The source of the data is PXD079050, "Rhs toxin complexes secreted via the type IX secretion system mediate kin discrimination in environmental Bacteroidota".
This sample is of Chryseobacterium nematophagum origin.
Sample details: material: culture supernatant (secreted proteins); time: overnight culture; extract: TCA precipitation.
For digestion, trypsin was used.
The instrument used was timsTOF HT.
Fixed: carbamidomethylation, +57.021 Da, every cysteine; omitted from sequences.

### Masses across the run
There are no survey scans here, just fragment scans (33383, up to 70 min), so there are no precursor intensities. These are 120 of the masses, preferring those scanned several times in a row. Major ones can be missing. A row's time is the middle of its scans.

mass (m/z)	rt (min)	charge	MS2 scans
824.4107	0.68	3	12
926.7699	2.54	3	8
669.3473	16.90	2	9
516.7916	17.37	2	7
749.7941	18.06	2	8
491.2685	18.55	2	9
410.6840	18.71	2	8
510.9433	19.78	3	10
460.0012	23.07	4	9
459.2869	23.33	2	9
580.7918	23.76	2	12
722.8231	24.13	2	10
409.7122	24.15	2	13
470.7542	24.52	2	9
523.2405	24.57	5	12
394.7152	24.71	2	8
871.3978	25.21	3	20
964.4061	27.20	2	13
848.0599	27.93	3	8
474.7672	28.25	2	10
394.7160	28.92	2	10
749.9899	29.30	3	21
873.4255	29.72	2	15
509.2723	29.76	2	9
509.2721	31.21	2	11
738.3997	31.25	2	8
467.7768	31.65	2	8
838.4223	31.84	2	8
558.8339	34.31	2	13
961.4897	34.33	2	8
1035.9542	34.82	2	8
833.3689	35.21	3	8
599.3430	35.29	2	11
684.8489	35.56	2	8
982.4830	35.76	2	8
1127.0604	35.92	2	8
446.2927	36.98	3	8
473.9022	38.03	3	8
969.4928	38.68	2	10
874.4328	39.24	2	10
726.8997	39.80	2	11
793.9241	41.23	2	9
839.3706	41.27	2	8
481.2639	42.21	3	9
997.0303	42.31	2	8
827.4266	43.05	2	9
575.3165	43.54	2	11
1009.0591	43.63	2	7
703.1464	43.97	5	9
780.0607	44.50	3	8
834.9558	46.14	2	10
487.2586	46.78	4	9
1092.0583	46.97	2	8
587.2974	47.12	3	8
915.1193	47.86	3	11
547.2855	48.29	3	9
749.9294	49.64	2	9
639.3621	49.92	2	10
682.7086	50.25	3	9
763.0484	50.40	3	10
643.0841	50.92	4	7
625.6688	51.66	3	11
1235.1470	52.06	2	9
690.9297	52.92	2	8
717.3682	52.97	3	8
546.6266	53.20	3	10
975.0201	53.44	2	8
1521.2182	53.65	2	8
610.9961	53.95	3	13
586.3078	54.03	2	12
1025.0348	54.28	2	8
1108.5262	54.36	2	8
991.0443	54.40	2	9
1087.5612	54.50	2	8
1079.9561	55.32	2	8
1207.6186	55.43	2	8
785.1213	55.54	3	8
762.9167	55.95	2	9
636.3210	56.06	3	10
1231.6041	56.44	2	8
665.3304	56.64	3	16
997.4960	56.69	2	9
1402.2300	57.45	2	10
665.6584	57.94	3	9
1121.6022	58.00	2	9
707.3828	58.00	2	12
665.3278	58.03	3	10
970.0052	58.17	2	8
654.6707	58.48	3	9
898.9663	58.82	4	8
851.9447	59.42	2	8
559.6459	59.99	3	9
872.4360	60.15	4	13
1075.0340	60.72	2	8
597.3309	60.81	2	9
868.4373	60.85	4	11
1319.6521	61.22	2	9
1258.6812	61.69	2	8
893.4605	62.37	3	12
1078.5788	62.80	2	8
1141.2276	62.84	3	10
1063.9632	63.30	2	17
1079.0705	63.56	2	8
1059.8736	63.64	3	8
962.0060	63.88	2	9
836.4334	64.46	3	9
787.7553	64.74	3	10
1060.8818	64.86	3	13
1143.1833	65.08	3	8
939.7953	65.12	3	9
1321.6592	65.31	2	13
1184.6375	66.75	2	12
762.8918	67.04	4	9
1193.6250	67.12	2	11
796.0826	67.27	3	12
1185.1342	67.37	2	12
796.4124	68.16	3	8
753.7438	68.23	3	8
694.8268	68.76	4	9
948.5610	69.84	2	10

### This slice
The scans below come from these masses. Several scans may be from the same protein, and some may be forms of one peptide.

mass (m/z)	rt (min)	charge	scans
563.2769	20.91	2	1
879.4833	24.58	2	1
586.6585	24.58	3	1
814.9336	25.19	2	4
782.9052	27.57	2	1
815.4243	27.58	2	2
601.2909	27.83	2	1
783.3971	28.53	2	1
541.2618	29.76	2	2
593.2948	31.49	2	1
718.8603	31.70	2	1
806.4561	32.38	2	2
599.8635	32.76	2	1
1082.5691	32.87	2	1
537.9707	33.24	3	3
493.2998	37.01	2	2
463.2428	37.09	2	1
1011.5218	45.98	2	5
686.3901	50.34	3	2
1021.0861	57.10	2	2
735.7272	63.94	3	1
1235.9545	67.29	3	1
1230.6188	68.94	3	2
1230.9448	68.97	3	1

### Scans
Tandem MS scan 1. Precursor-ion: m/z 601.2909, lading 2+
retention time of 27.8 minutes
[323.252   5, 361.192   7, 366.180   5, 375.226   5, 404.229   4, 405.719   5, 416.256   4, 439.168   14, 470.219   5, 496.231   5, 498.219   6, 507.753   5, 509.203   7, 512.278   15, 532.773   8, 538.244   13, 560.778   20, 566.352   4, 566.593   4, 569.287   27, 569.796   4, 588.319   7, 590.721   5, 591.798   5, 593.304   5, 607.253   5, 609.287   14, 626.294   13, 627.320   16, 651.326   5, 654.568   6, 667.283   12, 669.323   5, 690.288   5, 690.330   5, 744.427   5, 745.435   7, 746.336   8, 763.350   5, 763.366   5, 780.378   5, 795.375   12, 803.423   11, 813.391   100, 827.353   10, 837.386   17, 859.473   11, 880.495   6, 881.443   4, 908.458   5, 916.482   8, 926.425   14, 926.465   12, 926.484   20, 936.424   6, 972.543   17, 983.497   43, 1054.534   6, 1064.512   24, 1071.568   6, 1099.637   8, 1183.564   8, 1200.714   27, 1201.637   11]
Interpretation: M(ox)AGIWDHVEK
P(correct): 0.99
Source protein: Glutamine--fructose-6-phosphate aminotransferase [isomerizing] (glmS, A0A3M7L8C3)
Assigned peaks: y6 (813.39), y8 (983.50), precursor-CH4SO^2 (569.29), y5 (627.32), y4 (512.28), b8 (926.43), int(WDHV) (538.24), b6-CH4SO (626.29), y7 (926.47), y6-H2O (795.38), b7 (827.35), y9 (1054.53), b6 (690.29), y3 (375.23), int(HVE) (366.18), y7-H2O (908.46), b7-CH4SO (763.35)

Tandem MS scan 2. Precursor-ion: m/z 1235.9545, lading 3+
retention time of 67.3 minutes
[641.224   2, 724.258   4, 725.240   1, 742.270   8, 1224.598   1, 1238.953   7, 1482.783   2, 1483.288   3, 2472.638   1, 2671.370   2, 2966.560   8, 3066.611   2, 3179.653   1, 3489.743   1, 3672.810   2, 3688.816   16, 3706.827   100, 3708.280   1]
Interpretation: ESM(ox)YNTPPVFPVYASLLTLQHLENNGGIAAAESR
P(correct): 0.60
Source protein: Phosphoserine aminotransferase (serC, A0A3M7LCU4), if the peptide is right
Assigned peaks: b6 (742.27), b6-H2O (724.26), y28^2 isotope (1483.29), b5 (641.22), y25 (2671.37), y28^2 (1482.78), y30 (3179.65), y32 (3489.74), b6-NH3 (725.24)

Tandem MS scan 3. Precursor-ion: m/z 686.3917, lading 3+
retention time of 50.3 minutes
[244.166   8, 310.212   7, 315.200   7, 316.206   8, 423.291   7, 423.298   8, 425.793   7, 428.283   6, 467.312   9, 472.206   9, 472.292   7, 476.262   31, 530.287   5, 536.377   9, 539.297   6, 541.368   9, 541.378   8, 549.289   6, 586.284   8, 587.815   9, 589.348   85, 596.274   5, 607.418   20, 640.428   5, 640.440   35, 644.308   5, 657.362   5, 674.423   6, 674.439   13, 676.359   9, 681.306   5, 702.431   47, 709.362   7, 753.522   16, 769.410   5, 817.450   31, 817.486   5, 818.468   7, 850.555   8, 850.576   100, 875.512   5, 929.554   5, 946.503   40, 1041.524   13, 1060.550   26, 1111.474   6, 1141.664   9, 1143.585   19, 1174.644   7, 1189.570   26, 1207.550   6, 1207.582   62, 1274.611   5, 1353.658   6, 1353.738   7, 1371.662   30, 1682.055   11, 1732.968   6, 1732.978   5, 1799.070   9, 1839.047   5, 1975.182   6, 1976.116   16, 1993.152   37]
Interpretation: HGPIALIDENM(ox)PIVIIAPK
P(correct): 0.99
Source protein: Glutamine--fructose-6-phosphate aminotransferase [isomerizing] (glmS, A0A3M7L8C3)
Assigned peaks: y8 (850.58), b6 (589.35), b11 (1207.58), b7 (702.43), b9 (946.50), y6 (640.44), b5 (476.26), b8 (817.45), b11-H2O (1189.57), b10 (1060.55), int(PIVIIA) (607.42), b11-CH4SO (1143.59), y7 (753.52), a7 (674.44), y17-CH4SO (1799.07), y5 (541.37), int(IDEN) (472.21), int(PIVI) (423.30), y2 (244.17), int(PIV) (310.21), y3 (315.20), y8^2 (425.79), b13^2 (709.36), y4 (428.28), b12-NH3^2 (644.31)

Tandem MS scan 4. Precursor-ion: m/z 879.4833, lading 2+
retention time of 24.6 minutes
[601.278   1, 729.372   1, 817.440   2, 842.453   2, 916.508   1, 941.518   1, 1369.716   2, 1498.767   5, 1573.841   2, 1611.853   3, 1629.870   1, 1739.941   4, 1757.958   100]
Interpretation: KGHYDKIVSNVQEIK
P(correct): 0.99
Source protein: Glutamine--fructose-6-phosphate aminotransferase [isomerizing] (glmS, A0A3M7L8C3)
Assigned peaks: precursor (1757.96), b13 (1498.77), b14 (1611.85), b7 (842.45), b12 (1369.72), y7 (817.44), y8 (916.51), b8 (941.52), b5 (601.28), b6 (729.37), y14 (1629.87)

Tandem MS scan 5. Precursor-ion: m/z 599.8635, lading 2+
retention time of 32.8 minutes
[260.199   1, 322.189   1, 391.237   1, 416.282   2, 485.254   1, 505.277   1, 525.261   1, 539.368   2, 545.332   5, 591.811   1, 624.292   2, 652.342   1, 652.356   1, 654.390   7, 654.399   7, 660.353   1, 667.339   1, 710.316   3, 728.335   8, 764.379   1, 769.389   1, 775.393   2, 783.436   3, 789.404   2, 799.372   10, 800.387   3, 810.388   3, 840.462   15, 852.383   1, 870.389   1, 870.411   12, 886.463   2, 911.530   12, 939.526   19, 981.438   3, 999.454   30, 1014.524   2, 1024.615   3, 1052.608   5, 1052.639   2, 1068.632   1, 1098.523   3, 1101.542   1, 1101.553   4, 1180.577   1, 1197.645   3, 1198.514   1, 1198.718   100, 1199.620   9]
Interpretation: GRLLVDEGVIK
P(correct): 0.99
Source protein: Glutamine--fructose-6-phosphate aminotransferase [isomerizing] (glmS, A0A3M7L8C3)
Assigned peaks: precursor (1198.72), b9 (939.53), b8 (840.46), a9 (911.53), b6 (654.39), y5 (545.33), b10 (1052.61), b7 (783.44), a10 (1024.62), b5 (539.37), y4 (416.28), y6 (660.35), y2 (260.20)
Probable co-eluting peptide: VVEAAENYFR, charge 2, m/z 599.30; its peaks: y2 (322.19), y3 (485.25), y5 (728.34), y6 (799.37), y7 (870.41), y8 (999.45), y9 (1098.52)

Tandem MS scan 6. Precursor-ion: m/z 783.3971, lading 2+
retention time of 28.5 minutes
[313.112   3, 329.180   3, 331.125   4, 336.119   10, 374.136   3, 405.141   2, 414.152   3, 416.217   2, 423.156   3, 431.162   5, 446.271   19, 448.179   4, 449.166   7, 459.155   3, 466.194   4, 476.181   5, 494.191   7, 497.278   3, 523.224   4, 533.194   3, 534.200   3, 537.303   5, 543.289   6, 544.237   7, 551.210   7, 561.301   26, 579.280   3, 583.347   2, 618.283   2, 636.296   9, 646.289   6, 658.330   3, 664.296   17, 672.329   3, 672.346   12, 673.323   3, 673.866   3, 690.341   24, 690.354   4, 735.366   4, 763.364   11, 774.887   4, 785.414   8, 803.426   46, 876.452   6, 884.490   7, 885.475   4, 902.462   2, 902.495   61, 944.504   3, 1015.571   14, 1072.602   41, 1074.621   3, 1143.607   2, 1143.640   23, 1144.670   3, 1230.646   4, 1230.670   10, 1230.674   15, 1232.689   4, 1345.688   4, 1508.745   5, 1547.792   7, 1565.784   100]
Interpretation: GYDSAGIVLEN(deam)GNKK
P(correct): 0.90
Source protein: Glutamine--fructose-6-phosphate aminotransferase [isomerizing] (glmS, A0A3M7L8C3)
Assigned peaks: precursor (1565.78), y8 (902.50), y7 (803.43), y10 (1072.60), y5 (561.30), y6 (690.34), y11 (1143.64), y4 (446.27), b7 (664.30), y9 (1015.57), b8 (763.36), y12 (1230.67), b3 (336.12), a7 (636.30), y7-H2O (785.41), b5 (494.19), b6 (551.21), y8-H2O (884.49), b7-H2O (646.29), b9 (876.45), y14 (1508.75), b5-H2O (476.18), y8-NH3 (885.48), a5 (466.19), int(DSAG) (331.13), a8 (735.37), precursor-NH3^2 (774.89), y13 (1345.69), int(SAGI) (329.18), y6-NH3 (673.32), b4 (423.16), y6-H2O (672.33), b6-H2O (533.19), b4-H2O (405.14)

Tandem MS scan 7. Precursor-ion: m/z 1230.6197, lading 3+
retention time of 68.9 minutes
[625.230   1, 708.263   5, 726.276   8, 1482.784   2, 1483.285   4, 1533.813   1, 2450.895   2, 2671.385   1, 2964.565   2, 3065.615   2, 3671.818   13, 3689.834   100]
Interpretation: ESMYNTPPVFPVYASLLTLQHLENNGGIAAAESR
P(correct): 0.60
Source protein: Phosphoserine aminotransferase (serC, A0A3M7LCU4), if the peptide is right
Assigned peaks: precursor (3689.83), b6 (726.28), b6-H2O (708.26), y28^2 isotope (1483.29), y28 (2964.57), y28^2 (1482.78), y29 (3065.62), y25 (2671.39), b5 (625.23)

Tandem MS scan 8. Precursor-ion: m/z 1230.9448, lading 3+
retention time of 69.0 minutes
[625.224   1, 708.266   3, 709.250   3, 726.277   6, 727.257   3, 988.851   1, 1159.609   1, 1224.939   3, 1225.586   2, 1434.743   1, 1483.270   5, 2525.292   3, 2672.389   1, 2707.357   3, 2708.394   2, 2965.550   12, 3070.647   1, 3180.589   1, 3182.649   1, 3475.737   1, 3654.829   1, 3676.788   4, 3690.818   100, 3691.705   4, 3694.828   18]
Interpretation: ESMYNTPPVFPVYASLLTLQHLENN(deam)GGIAAAESR
P(correct): 0.25
Also possible: ESMYNTPPVFPVYASLLTLQ(deam)HLENNGGIAAAESR (prob. 0.05)
Source protein: Phosphoserine aminotransferase (serC, A0A3M7LCU4), if the peptide is right
Assigned peaks, assuming the first: precursor (3690.82), y28 (2965.55), b6 (726.28), y28^2 (1483.27), b6-H2O (708.27), precursor-H2O^3 (1224.94), y24 (2525.29), b6-NH3 (709.25), y25 (2672.39), y27^2 (1434.74), y30 (3180.59), b5 (625.22)

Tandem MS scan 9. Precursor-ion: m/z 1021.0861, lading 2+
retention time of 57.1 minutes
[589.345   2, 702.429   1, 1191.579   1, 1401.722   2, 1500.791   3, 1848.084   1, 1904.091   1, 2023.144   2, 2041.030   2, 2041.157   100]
Relative to scan 3, the neutral mass is about 16.00 Da lighter. The peaks in common include that scan's b6 and b7. Shifted by that mass: that scan's b11 to 1191.58.
Interpretation: HGPIALIDENMPIVIIAPK
P(correct): 0.90
Source protein: Glutamine--fructose-6-phosphate aminotransferase [isomerizing] (glmS, A0A3M7L8C3)
Assigned peaks: precursor (2041.16), b14 (1500.79), b6 (589.35), b13 (1401.72), b7 (702.43), y18 (1904.09), b11 (1191.58)

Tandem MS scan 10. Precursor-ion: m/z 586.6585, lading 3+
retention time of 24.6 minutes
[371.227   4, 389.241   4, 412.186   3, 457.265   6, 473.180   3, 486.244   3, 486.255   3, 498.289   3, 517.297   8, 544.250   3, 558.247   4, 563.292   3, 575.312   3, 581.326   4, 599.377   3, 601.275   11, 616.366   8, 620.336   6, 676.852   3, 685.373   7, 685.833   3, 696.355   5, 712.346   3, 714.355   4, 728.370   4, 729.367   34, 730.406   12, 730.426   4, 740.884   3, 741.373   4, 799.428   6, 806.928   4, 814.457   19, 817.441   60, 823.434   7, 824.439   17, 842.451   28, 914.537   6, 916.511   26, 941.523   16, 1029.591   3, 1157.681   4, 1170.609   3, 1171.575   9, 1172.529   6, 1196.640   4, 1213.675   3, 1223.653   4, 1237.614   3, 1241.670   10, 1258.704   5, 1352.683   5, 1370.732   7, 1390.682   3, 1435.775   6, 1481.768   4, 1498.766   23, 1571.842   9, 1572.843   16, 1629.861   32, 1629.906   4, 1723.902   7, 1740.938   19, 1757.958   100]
The same neutral mass as scan 4, in a different charge state and at about the same time. Recurring here: scan 4's b5, b6, b7, b8, b13, y7, y8 and y14.
Interpretation: KGHYDKIVSNVQEIK
P(correct): 0.99
Source protein: Glutamine--fructose-6-phosphate aminotransferase [isomerizing] (glmS, A0A3M7L8C3)
Assigned peaks: precursor (1757.96), y7 (817.44), b6 (729.37), y14 (1629.86), b7 (842.45), y8 (916.51), b13 (1498.77), a7 (814.46), b7-H2O (824.44), b8 (941.52), y13 (1572.84), y6 (730.41), b5 (601.28), b11 (1241.67), y5 (616.37), y4 (517.30), b12^2 (685.37), y12 (1435.78), y7-H2O (799.43), b12-NH3 (1352.68), y3-H2O (371.23), y3 (389.24), y10 (1157.68), b11-H2O (1223.65), b13-NH3^2 (741.37), y14-NH3^2 (806.93), int(HYDK) (544.25), b12-NH3^2 (676.85), b4 (486.24), a11 (1213.68), int(GHYD) (473.18), b10-NH3^2 (563.29), b6-NH3 (712.35), b13-H2O^2 (740.88), y9 (1029.59)

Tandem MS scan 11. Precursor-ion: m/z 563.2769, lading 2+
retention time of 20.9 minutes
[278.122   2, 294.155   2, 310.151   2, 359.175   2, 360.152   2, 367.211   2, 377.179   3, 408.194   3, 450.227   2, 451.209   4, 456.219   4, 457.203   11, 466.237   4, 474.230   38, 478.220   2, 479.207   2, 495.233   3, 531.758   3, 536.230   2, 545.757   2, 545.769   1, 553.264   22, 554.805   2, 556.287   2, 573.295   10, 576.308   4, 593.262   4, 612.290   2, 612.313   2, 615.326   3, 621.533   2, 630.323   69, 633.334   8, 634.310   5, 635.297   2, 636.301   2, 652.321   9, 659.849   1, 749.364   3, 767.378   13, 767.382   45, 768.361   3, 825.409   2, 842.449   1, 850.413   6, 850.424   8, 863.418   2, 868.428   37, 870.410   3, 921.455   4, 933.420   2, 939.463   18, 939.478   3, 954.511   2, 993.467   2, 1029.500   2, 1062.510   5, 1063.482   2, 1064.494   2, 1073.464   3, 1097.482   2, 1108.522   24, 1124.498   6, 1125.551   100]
Interpretation: WATHGVPSDR
P(correct): 0.99
Source protein: Glutamine--fructose-6-phosphate aminotransferase [isomerizing] (glmS, A0A3M7L8C3)
Assigned peaks: precursor (1125.55), y6 (630.32), y4 (474.23), y8 (868.43), y9 (939.46), y7 (767.38), y4-NH3 (457.20), y5 (573.30), b6 (652.32), y8-H2O (850.41), b6-H2O (634.31), y9-H2O (921.46), y4-H2O (456.22), y3 (377.18), b7 (749.36), y6-H2O (612.31), y3-NH3 (360.15), b4-H2O (478.22), int(HGV) (294.16), int(ATH) (310.15), b9-H2O (933.42), b3 (359.18)

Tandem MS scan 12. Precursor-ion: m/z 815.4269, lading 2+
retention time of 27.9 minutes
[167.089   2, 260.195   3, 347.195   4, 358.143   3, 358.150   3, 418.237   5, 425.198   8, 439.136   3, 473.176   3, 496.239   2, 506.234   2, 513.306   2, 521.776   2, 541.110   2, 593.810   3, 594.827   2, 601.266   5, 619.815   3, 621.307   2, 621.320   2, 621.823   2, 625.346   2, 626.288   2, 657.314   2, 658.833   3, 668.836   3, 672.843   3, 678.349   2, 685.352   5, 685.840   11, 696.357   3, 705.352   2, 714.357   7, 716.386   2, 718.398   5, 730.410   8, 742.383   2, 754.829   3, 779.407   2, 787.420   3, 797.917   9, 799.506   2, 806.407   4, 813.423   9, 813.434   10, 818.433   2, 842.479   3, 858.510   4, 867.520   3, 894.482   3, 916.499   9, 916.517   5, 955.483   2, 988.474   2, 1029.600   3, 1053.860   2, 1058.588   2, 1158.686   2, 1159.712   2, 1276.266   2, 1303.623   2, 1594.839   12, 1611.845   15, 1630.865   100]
Relative to scan 4, the neutral mass is about 128.11 Da lighter. Shared peaks include that scan's y8. Shifted by that mass: that scan's b5 to 473.18 (b4 here), b6 to 601.27 (b5 here), b8 to 813.42 (b7 here).
Interpretation: GHYDKIVSNVQEIK
P(correct): 0.90
Source protein: Glutamine--fructose-6-phosphate aminotransferase [isomerizing] (glmS, A0A3M7L8C3)
Assigned peaks: b12^2 (685.84), b7 (813.42), y6 (730.41), b6 (714.36), b5 (601.27), y12^2 (718.40), y8 (916.52), b6-H2O (696.36), b3 (358.15), y9 (1029.60), b4 (473.18), y2 (260.20), b11^2 isotope (621.82), b13^2 (742.38), b11^2 (621.32)

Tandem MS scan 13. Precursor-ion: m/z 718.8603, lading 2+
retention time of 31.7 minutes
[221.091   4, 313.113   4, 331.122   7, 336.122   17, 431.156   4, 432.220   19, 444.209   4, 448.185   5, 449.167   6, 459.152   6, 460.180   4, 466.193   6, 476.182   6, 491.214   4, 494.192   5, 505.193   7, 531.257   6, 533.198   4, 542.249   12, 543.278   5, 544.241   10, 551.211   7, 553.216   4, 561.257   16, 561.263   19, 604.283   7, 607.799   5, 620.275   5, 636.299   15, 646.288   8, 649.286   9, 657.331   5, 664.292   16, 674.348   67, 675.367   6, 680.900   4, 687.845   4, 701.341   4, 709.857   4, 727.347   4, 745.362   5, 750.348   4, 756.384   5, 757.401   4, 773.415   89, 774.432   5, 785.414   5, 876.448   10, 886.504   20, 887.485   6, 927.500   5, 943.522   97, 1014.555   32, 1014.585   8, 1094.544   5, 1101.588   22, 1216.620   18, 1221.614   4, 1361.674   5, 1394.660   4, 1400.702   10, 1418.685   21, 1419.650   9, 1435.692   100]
Against scan 6, the neutral mass is about 129.07 Da lighter. Recurring here: that scan's b3, b5, b6, b7 and b9. Moved by the same mass: scan 6's y5 to 432.22 (y4 here), y6 to 561.26 (y5 here), y7 to 674.35 (y6 here), y8 to 773.42 (y7 here), y9 to 886.50 (y8 here).
Interpretation: GYDSAGIVLENGNK
P(correct): 0.99
Source protein: Glutamine--fructose-6-phosphate aminotransferase [isomerizing] (glmS, A0A3M7L8C3)
Assigned peaks: y9 (943.52), y7 (773.42), y6 (674.35), y10 (1014.56), y11 (1101.59), y8 (886.50), y5 (561.26), y4 (432.22), y12 (1216.62), b3 (336.12), b7 (664.29), a7 (636.30), b9 (876.45), y5-NH3 (544.24), b7-H2O (646.29), b6 (551.21), a5 (466.19), b5-H2O (476.18), y13-H2O (1361.67), y7-NH3 (756.38), b8-H2O (745.36), y6-NH3 (657.33), b5 (494.19), b2 (221.09), precursor-H2O^2 (709.86), b6-H2O (533.20)

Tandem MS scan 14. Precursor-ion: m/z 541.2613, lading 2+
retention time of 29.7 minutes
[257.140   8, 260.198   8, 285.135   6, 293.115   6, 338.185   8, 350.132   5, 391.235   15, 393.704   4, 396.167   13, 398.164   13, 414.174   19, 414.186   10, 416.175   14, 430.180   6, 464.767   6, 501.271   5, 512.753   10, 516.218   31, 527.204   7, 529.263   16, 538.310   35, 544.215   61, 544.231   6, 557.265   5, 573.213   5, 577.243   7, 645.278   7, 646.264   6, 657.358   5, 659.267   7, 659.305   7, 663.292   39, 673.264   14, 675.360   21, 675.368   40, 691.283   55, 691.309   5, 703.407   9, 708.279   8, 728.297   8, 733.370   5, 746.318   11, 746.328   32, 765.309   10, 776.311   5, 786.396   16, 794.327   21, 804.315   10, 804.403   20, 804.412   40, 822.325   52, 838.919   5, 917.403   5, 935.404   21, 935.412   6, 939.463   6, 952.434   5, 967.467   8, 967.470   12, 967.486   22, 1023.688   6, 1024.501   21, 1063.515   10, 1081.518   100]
Interpretation: GGYEHFMLK
P(correct): 0.99
Source protein: Glutamine--fructose-6-phosphate aminotransferase [isomerizing] (glmS, A0A3M7L8C3)
Assigned peaks: precursor (1081.52), b5 (544.22), b6 (691.28), b7 (822.33), y5 (675.37), a6 (663.29), y4 (538.31), a5 (516.22), y8 (1024.50), b8 (935.40), a7 (794.33), y6 (804.40), int(EHF) (414.17), int(HFML) (529.26), y6-H2O (786.40), y3 (391.24), int(HFM) (416.18), b6-H2O (673.26), int(EHF-H2O) (396.17), y7 (967.47), y8^2 (512.75), b7-H2O (804.32), y2 (260.20), y5^2 (338.19), int(HF-CO) (257.14), int(YEHF) (577.24), int(HF) (285.14), int(YE) (293.12), int(GYE) (350.13), b8-H2O (917.40), y6-H2O^2 (393.70)

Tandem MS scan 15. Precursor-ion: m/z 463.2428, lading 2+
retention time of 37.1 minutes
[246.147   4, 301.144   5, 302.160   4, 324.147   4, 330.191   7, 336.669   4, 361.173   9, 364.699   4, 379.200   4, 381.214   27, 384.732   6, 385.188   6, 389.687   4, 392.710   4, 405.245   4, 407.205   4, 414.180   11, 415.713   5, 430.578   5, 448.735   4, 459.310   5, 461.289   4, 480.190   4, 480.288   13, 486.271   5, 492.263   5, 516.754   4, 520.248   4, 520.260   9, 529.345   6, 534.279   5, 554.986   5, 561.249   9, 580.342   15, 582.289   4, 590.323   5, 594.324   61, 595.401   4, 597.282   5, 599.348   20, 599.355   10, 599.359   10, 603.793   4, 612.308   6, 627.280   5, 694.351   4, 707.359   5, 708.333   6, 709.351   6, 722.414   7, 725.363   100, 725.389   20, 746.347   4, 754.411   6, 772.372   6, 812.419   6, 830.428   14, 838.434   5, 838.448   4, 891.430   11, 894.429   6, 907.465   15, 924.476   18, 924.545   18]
Interpretation: SLMNVSFK
P(correct): 0.99
Source protein: Phosphoserine aminotransferase (serC, A0A3M7LCU4)
Assigned peaks: y6 (725.36), y5 (594.32), y3 (381.21), y4 (480.29), y6-NH3 (708.33), y6-H2O (707.36), y7 (838.45)

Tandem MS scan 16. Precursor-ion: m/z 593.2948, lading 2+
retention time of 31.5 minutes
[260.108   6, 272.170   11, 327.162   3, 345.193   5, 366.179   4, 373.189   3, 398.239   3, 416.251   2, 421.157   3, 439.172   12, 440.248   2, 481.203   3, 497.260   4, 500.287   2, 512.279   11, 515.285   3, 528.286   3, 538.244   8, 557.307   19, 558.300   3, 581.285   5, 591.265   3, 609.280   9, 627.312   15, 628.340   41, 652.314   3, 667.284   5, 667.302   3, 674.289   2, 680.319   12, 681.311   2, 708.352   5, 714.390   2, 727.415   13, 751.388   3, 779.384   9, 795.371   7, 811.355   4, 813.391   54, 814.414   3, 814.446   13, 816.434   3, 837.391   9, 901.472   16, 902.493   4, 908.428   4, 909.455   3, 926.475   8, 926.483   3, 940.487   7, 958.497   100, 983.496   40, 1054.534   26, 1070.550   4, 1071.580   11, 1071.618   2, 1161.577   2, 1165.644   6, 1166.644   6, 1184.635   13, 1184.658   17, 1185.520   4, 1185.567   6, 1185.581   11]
Relative to scan 1, the neutral mass is about 15.99 Da lighter. The peaks in common include that scan's y4, y5, y6, y7, y8 and y9. Shifted by that mass: that scan's b6 to 674.29, b7 to 811.36.
Interpretation: MAGIWDHVEK
P(correct): 0.99
Source protein: Glutamine--fructose-6-phosphate aminotransferase [isomerizing] (glmS, A0A3M7L8C3)
Assigned peaks: y6 (813.39), y8 (983.50), y9 (1054.53), y5 (627.31), int(WDH) (439.17), y4 (512.28), y7 (926.48), int(WDHV) (538.24), y6-H2O (795.37), b3 (260.11), precursor (1185.57), int(HVE) (366.18), b7 (811.36), b4 (373.19), y7-NH3 (909.46), int(DHVE) (481.20), b6 (674.29)
Probable co-eluting peptide: ILGSSVAGVEPR, charge 2, m/z 592.84; its peaks: y2 (272.17), y4 (500.29), y5 (557.31), y6 (628.34), y7 (727.42), y8 (814.45), y9 (901.47), y10 (958.50), y11 (1071.58)

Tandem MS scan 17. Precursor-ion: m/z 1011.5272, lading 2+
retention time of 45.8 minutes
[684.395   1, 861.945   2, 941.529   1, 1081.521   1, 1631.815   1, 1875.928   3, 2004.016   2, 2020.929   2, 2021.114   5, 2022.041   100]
Interpretation: LSLEQIEKGGYEHFMLK
P(correct): 0.90
Source protein: Glutamine--fructose-6-phosphate aminotransferase [isomerizing] (glmS, A0A3M7L8C3)
Assigned peaks: precursor (2022.04), b16 (1875.93), b6 (684.40), y9 (1081.52), b14 (1631.82), b8 (941.53)

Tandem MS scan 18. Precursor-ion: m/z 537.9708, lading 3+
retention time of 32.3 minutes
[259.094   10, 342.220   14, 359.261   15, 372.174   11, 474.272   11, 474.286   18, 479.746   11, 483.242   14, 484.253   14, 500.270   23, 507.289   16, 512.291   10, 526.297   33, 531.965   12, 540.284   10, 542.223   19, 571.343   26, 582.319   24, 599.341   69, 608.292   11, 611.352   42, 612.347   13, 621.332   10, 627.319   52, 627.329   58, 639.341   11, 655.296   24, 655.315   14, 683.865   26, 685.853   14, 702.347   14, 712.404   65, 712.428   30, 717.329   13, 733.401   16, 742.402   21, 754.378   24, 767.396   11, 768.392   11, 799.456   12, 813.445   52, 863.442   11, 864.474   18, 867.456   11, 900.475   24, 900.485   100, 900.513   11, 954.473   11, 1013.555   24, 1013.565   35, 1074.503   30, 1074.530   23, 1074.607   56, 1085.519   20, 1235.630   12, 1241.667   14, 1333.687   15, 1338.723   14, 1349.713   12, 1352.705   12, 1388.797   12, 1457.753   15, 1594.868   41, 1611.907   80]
Interpretation: KIEEVLSTTHDLVK
P(correct): 0.99
Source protein: Glutamine--fructose-6-phosphate aminotransferase [isomerizing] (glmS, A0A3M7L8C3)
Assigned peaks: b5 (599.34), y6 (712.40), b11^2 (627.32), y7 (813.45), y5 (611.35), y9 (1013.57), b6 (712.43), b12^2 (683.87), a5 (571.34), b5-NH3 (582.32), y8 (900.48), b4 (500.27), y13^2 (742.40), y4 (474.29), b13^2 (733.40), y9^2 (507.29), y3 (359.26), y12^2 (685.85), y11 (1241.67), b4-NH3 (483.24), y11-H2O^2 (612.35), b7 (799.46), y12-H2O (1352.71), b12-NH3 (1349.71), precursor-H2O^3 (531.97), b11-H2O (1235.63), int(IEE) (372.17), b8 (900.51), int(EE) (259.09), y11^2 (621.33)

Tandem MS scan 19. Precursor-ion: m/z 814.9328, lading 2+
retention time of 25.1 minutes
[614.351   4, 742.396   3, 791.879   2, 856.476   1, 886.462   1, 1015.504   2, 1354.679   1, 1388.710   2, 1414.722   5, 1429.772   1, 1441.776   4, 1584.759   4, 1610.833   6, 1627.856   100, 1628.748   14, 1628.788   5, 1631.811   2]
Interpretation: TINDNSKIEPEIQK
P(correct): 0.90
Source protein: Glutamine--fructose-6-phosphate aminotransferase [isomerizing] (glmS, A0A3M7L8C3)
Assigned peaks: y12 (1414.72), y5 (614.35), b9 (1015.50), y7 (856.48), b8 (886.46), b12 (1354.68)

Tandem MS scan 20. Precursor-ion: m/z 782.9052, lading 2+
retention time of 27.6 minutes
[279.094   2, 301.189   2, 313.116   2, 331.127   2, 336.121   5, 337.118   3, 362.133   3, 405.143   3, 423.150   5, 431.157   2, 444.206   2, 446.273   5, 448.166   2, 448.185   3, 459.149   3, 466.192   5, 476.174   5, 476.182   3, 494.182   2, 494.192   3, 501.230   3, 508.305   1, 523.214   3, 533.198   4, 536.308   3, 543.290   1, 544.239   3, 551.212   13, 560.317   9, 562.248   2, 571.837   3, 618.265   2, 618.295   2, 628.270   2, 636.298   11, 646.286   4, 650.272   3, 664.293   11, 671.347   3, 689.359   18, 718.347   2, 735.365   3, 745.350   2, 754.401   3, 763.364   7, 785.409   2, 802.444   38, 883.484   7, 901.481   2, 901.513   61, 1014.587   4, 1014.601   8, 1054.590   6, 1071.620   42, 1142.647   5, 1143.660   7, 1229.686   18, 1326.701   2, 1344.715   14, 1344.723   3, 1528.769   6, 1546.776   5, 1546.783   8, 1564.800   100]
Against scan 6, this peptide measures about 0.98 Da lighter. Recurring here: that scan's b3, b4, b5, b6, b7, b8 and y4. Moved by the same mass: scan 6's y5 to 560.32, y6 to 689.36, y7 to 802.44, y8 to 901.51, y9 to 1014.59.
Interpretation: GYDSAGIVLENGNKK
P(correct): 0.99
Source protein: Glutamine--fructose-6-phosphate aminotransferase [isomerizing] (glmS, A0A3M7L8C3)
Assigned peaks: precursor (1564.80), y8 (901.51), y10 (1071.62), y7 (802.44), y12 (1229.69), y6 (689.36), y13 (1344.72), b6 (551.21), b7 (664.29), a7 (636.30), y5 (560.32), y11 isotope (1143.66), b8 (763.36), y10-NH3 (1054.59), y11 (1142.65), b5-H2O (476.17), b4 (423.15), a5 (466.19), y4 (446.27), b3 (336.12), b6-H2O (533.20), y9 (1014.59), b7-H2O (646.29), y14^2 (754.40), y10^2 (536.31), b4-H2O (405.14), a6 (523.21), b5 (494.19), y11^2 (571.84), y6-H2O (671.35), a8 (735.37), b8-H2O (745.35), int(DSAG) (331.13), y7-NH3 (785.41), y13-H2O (1326.70), y5-NH3 (543.29)

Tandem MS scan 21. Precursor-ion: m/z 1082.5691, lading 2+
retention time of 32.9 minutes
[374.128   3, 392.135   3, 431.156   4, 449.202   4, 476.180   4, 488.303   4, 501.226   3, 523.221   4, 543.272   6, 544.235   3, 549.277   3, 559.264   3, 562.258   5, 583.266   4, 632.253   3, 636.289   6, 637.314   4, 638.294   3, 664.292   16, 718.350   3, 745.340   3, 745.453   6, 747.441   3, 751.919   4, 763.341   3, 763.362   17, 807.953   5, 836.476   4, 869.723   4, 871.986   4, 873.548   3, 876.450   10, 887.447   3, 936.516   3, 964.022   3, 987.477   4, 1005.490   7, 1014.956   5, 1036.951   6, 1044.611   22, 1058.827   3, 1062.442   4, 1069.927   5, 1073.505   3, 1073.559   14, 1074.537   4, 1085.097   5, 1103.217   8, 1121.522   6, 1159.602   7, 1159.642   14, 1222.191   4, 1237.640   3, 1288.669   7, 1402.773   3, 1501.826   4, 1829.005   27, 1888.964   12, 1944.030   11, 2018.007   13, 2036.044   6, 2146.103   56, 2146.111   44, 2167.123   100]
Relative to scan 6, this peptide measures about 598.34 Da heavier. Recurring here: that scan's b7, b8 and b9. Moved by the same mass: that scan's y4 to 1044.61 (y9 here), y5 to 1159.64 (y10 here), y6 to 1288.67 (y11 here), y12 to 1829.01 (y17 here), y13 to 1944.03 (y18 here).
Interpretation: GYDSAGIVLEN(deam)GNKKLEVEK
P(correct): 0.98
Source protein: Glutamine--fructose-6-phosphate aminotransferase [isomerizing] (glmS, A0A3M7L8C3)
Assigned peaks: y17 (1829.01), y9 (1044.61), b8 (763.36), b7 (664.29), precursor-H2O^2 (1073.56), y10 (1159.64), b19 (2018.01), b18 (1888.96), y18 (1944.03), b9 (876.45), y11 (1288.67), b10 (1005.49), y6 (745.45), b5-H2O (476.18), b10-H2O (987.48), y18-NH3^2 (964.02), y7 (873.55)

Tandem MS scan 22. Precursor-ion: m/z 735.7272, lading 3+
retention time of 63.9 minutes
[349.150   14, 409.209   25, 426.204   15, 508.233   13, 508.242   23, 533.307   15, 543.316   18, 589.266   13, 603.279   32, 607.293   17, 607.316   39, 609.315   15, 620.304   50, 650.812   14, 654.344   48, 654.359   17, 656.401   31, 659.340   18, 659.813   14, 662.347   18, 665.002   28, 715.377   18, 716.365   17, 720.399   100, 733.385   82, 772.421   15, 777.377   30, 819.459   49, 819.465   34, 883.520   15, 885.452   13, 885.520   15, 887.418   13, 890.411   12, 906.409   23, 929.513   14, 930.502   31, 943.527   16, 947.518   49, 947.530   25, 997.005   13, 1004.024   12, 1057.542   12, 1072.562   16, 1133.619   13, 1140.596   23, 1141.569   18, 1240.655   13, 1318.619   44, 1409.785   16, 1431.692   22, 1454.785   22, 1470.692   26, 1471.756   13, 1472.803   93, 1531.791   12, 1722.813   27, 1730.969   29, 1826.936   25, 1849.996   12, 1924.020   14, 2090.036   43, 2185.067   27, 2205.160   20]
Interpretation: ASLYNALPLESVQVLVDVM(ox)K
P(correct): 0.90
Source protein: Phosphoserine aminotransferase (serC, A0A3M7LCU4)
Assigned peaks: y6 (720.40), y13 (1472.80), b7 (733.39), b6 (620.30), y8 (947.52), int(PLESVQ) (654.34), y5 (607.32), y7 (819.47), b6-NH3 (603.28), y8-NH3 (930.50), y6-CH4SO (656.40), y4 (508.24), y13-H2O (1454.79), y5-CH4SO (543.32), b11-H2O (1141.57), b7-H2O (715.38), b7-NH3 (716.37), b9 (943.53), b10 (1072.56), y8-CH4SO (883.52), int(YNA) (349.15), y8-H2O (929.51), b12-H2O (1240.66), y10 (1133.62)

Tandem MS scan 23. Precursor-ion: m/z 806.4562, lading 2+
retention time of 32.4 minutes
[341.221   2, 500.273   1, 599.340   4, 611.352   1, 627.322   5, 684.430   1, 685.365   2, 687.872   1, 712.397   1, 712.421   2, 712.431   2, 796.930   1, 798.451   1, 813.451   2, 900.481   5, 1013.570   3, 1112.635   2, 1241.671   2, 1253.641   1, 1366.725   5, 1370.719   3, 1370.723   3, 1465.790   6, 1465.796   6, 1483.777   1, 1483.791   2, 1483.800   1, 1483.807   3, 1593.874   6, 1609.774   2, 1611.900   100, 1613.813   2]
The same neutral mass as scan 18, in a different charge state and at about the same time. Shared peaks include scan 18's b6, b11^2, y5, y6, y7, y8, y9 and y11.
Interpretation: KIEEVLSTTHDLVK
P(correct): 0.99
Source protein: Glutamine--fructose-6-phosphate aminotransferase [isomerizing] (glmS, A0A3M7L8C3)
Assigned peaks: precursor (1611.90), b13 (1465.79), b12 (1366.73), b11^2 (627.32), y8 (900.48), b5 (599.34), y9 (1013.57), y12 (1370.72), y11 (1241.67), y7 (813.45), y10 (1112.64), b6 (712.42), b11 (1253.64), y5 (611.35), y6 (712.40), y13 (1483.80), a6 (684.43), b4 (500.27)

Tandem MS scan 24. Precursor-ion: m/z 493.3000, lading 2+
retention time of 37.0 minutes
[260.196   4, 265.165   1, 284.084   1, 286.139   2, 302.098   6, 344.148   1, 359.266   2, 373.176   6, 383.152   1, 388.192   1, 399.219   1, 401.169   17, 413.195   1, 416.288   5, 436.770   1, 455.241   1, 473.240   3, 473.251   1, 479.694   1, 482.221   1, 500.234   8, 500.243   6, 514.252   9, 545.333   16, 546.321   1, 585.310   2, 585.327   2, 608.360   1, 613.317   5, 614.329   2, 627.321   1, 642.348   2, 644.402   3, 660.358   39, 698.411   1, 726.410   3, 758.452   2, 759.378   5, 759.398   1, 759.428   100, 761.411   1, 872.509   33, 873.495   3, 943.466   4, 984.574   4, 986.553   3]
Compared with scan 5, this peptide measures about 213.13 Da lighter. The peaks in common include scan 5's y2, y4, y5 and y6. Moved by the same mass: that scan's b9 to 726.41 (b7 here).
Interpretation: LLVDEGVIK
P(correct): 0.99
Source protein: Glutamine--fructose-6-phosphate aminotransferase [isomerizing] (glmS, A0A3M7L8C3)
Assigned peaks: y7 (759.43), y6 (660.36), y8 (872.51), int(VDEG) (401.17), y5 (545.33), int(DEG) (302.10), y4 (416.29), y2 (260.20), b7 (726.41), y6-H2O (642.35), int(EGV) (286.14), y3 (359.27), int(VDE) (344.15), a7 (698.41)

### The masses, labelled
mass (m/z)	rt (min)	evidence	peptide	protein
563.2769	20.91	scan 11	WATHGVPSDR	glmS
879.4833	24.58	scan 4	KGHYDKIVSNVQEIK	glmS
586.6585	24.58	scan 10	KGHYDKIVSNVQEIK	glmS
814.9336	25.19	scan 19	TINDNSKIEPEIQK	glmS
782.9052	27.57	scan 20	GYDSAGIVLENGNKK	glmS
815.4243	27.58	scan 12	GHYDKIVSNVQEIK	glmS
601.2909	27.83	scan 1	M(ox)AGIWDHVEK	glmS
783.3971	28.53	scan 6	GYDSAGIVLEN(deam)GNKK	glmS
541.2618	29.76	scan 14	GGYEHFMLK	glmS
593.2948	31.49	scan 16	MAGIWDHVEK	glmS
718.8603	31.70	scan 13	GYDSAGIVLENGNK	glmS
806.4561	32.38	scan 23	KIEEVLSTTHDLVK	glmS
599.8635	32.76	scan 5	GRLLVDEGVIK	glmS
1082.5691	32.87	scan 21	GYDSAGIVLEN(deam)GNKKLEVEK	glmS
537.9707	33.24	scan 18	KIEEVLSTTHDLVK	glmS
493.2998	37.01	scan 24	LLVDEGVIK	glmS
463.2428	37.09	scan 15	SLMNVSFK	serC
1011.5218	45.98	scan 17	LSLEQIEKGGYEHFMLK	glmS
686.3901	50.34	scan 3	HGPIALIDENM(ox)PIVIIAPK	glmS
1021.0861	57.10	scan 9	HGPIALIDENMPIVIIAPK	glmS
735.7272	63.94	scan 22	ASLYNALPLESVQVLVDVM(ox)K	serC
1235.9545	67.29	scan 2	ESM(ox)YNTPPVFPVYASLLTLQHLENNGGIAAAESR (uncertain)	serC, if the peptide is right
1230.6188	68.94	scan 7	ESMYNTPPVFPVYASLLTLQHLENNGGIAAAESR (uncertain)	serC, if the peptide is right
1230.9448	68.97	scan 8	ESMYNTPPVFPVYASLLTLQHLENN(deam)GGIAAAESR (only a guess)	serC, if the peptide is right

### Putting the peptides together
- Scans 1, 3, 4, 5, 6, 9, 10, 11, 12, 13, 14, 16, 17, 18, 19, 20, 21, 23 and 24: 14 peptides of Glutamine--fructose-6-phosphate aminotransferase [isomerizing] (glmS, A0A3M7L8C3). These scans cover residues 28-47, 75-84, 229-242, 245-261, 276-296, 451-464 and 513-546 of its 617 residues.
- Scans 15 and 22: 2 peptides of Phosphoserine aminotransferase (serC, A0A3M7LCU4). These scans cover residues 292-299 and 332-351 of its 354 residues. Scans 2, 7 and 8 may belong here too.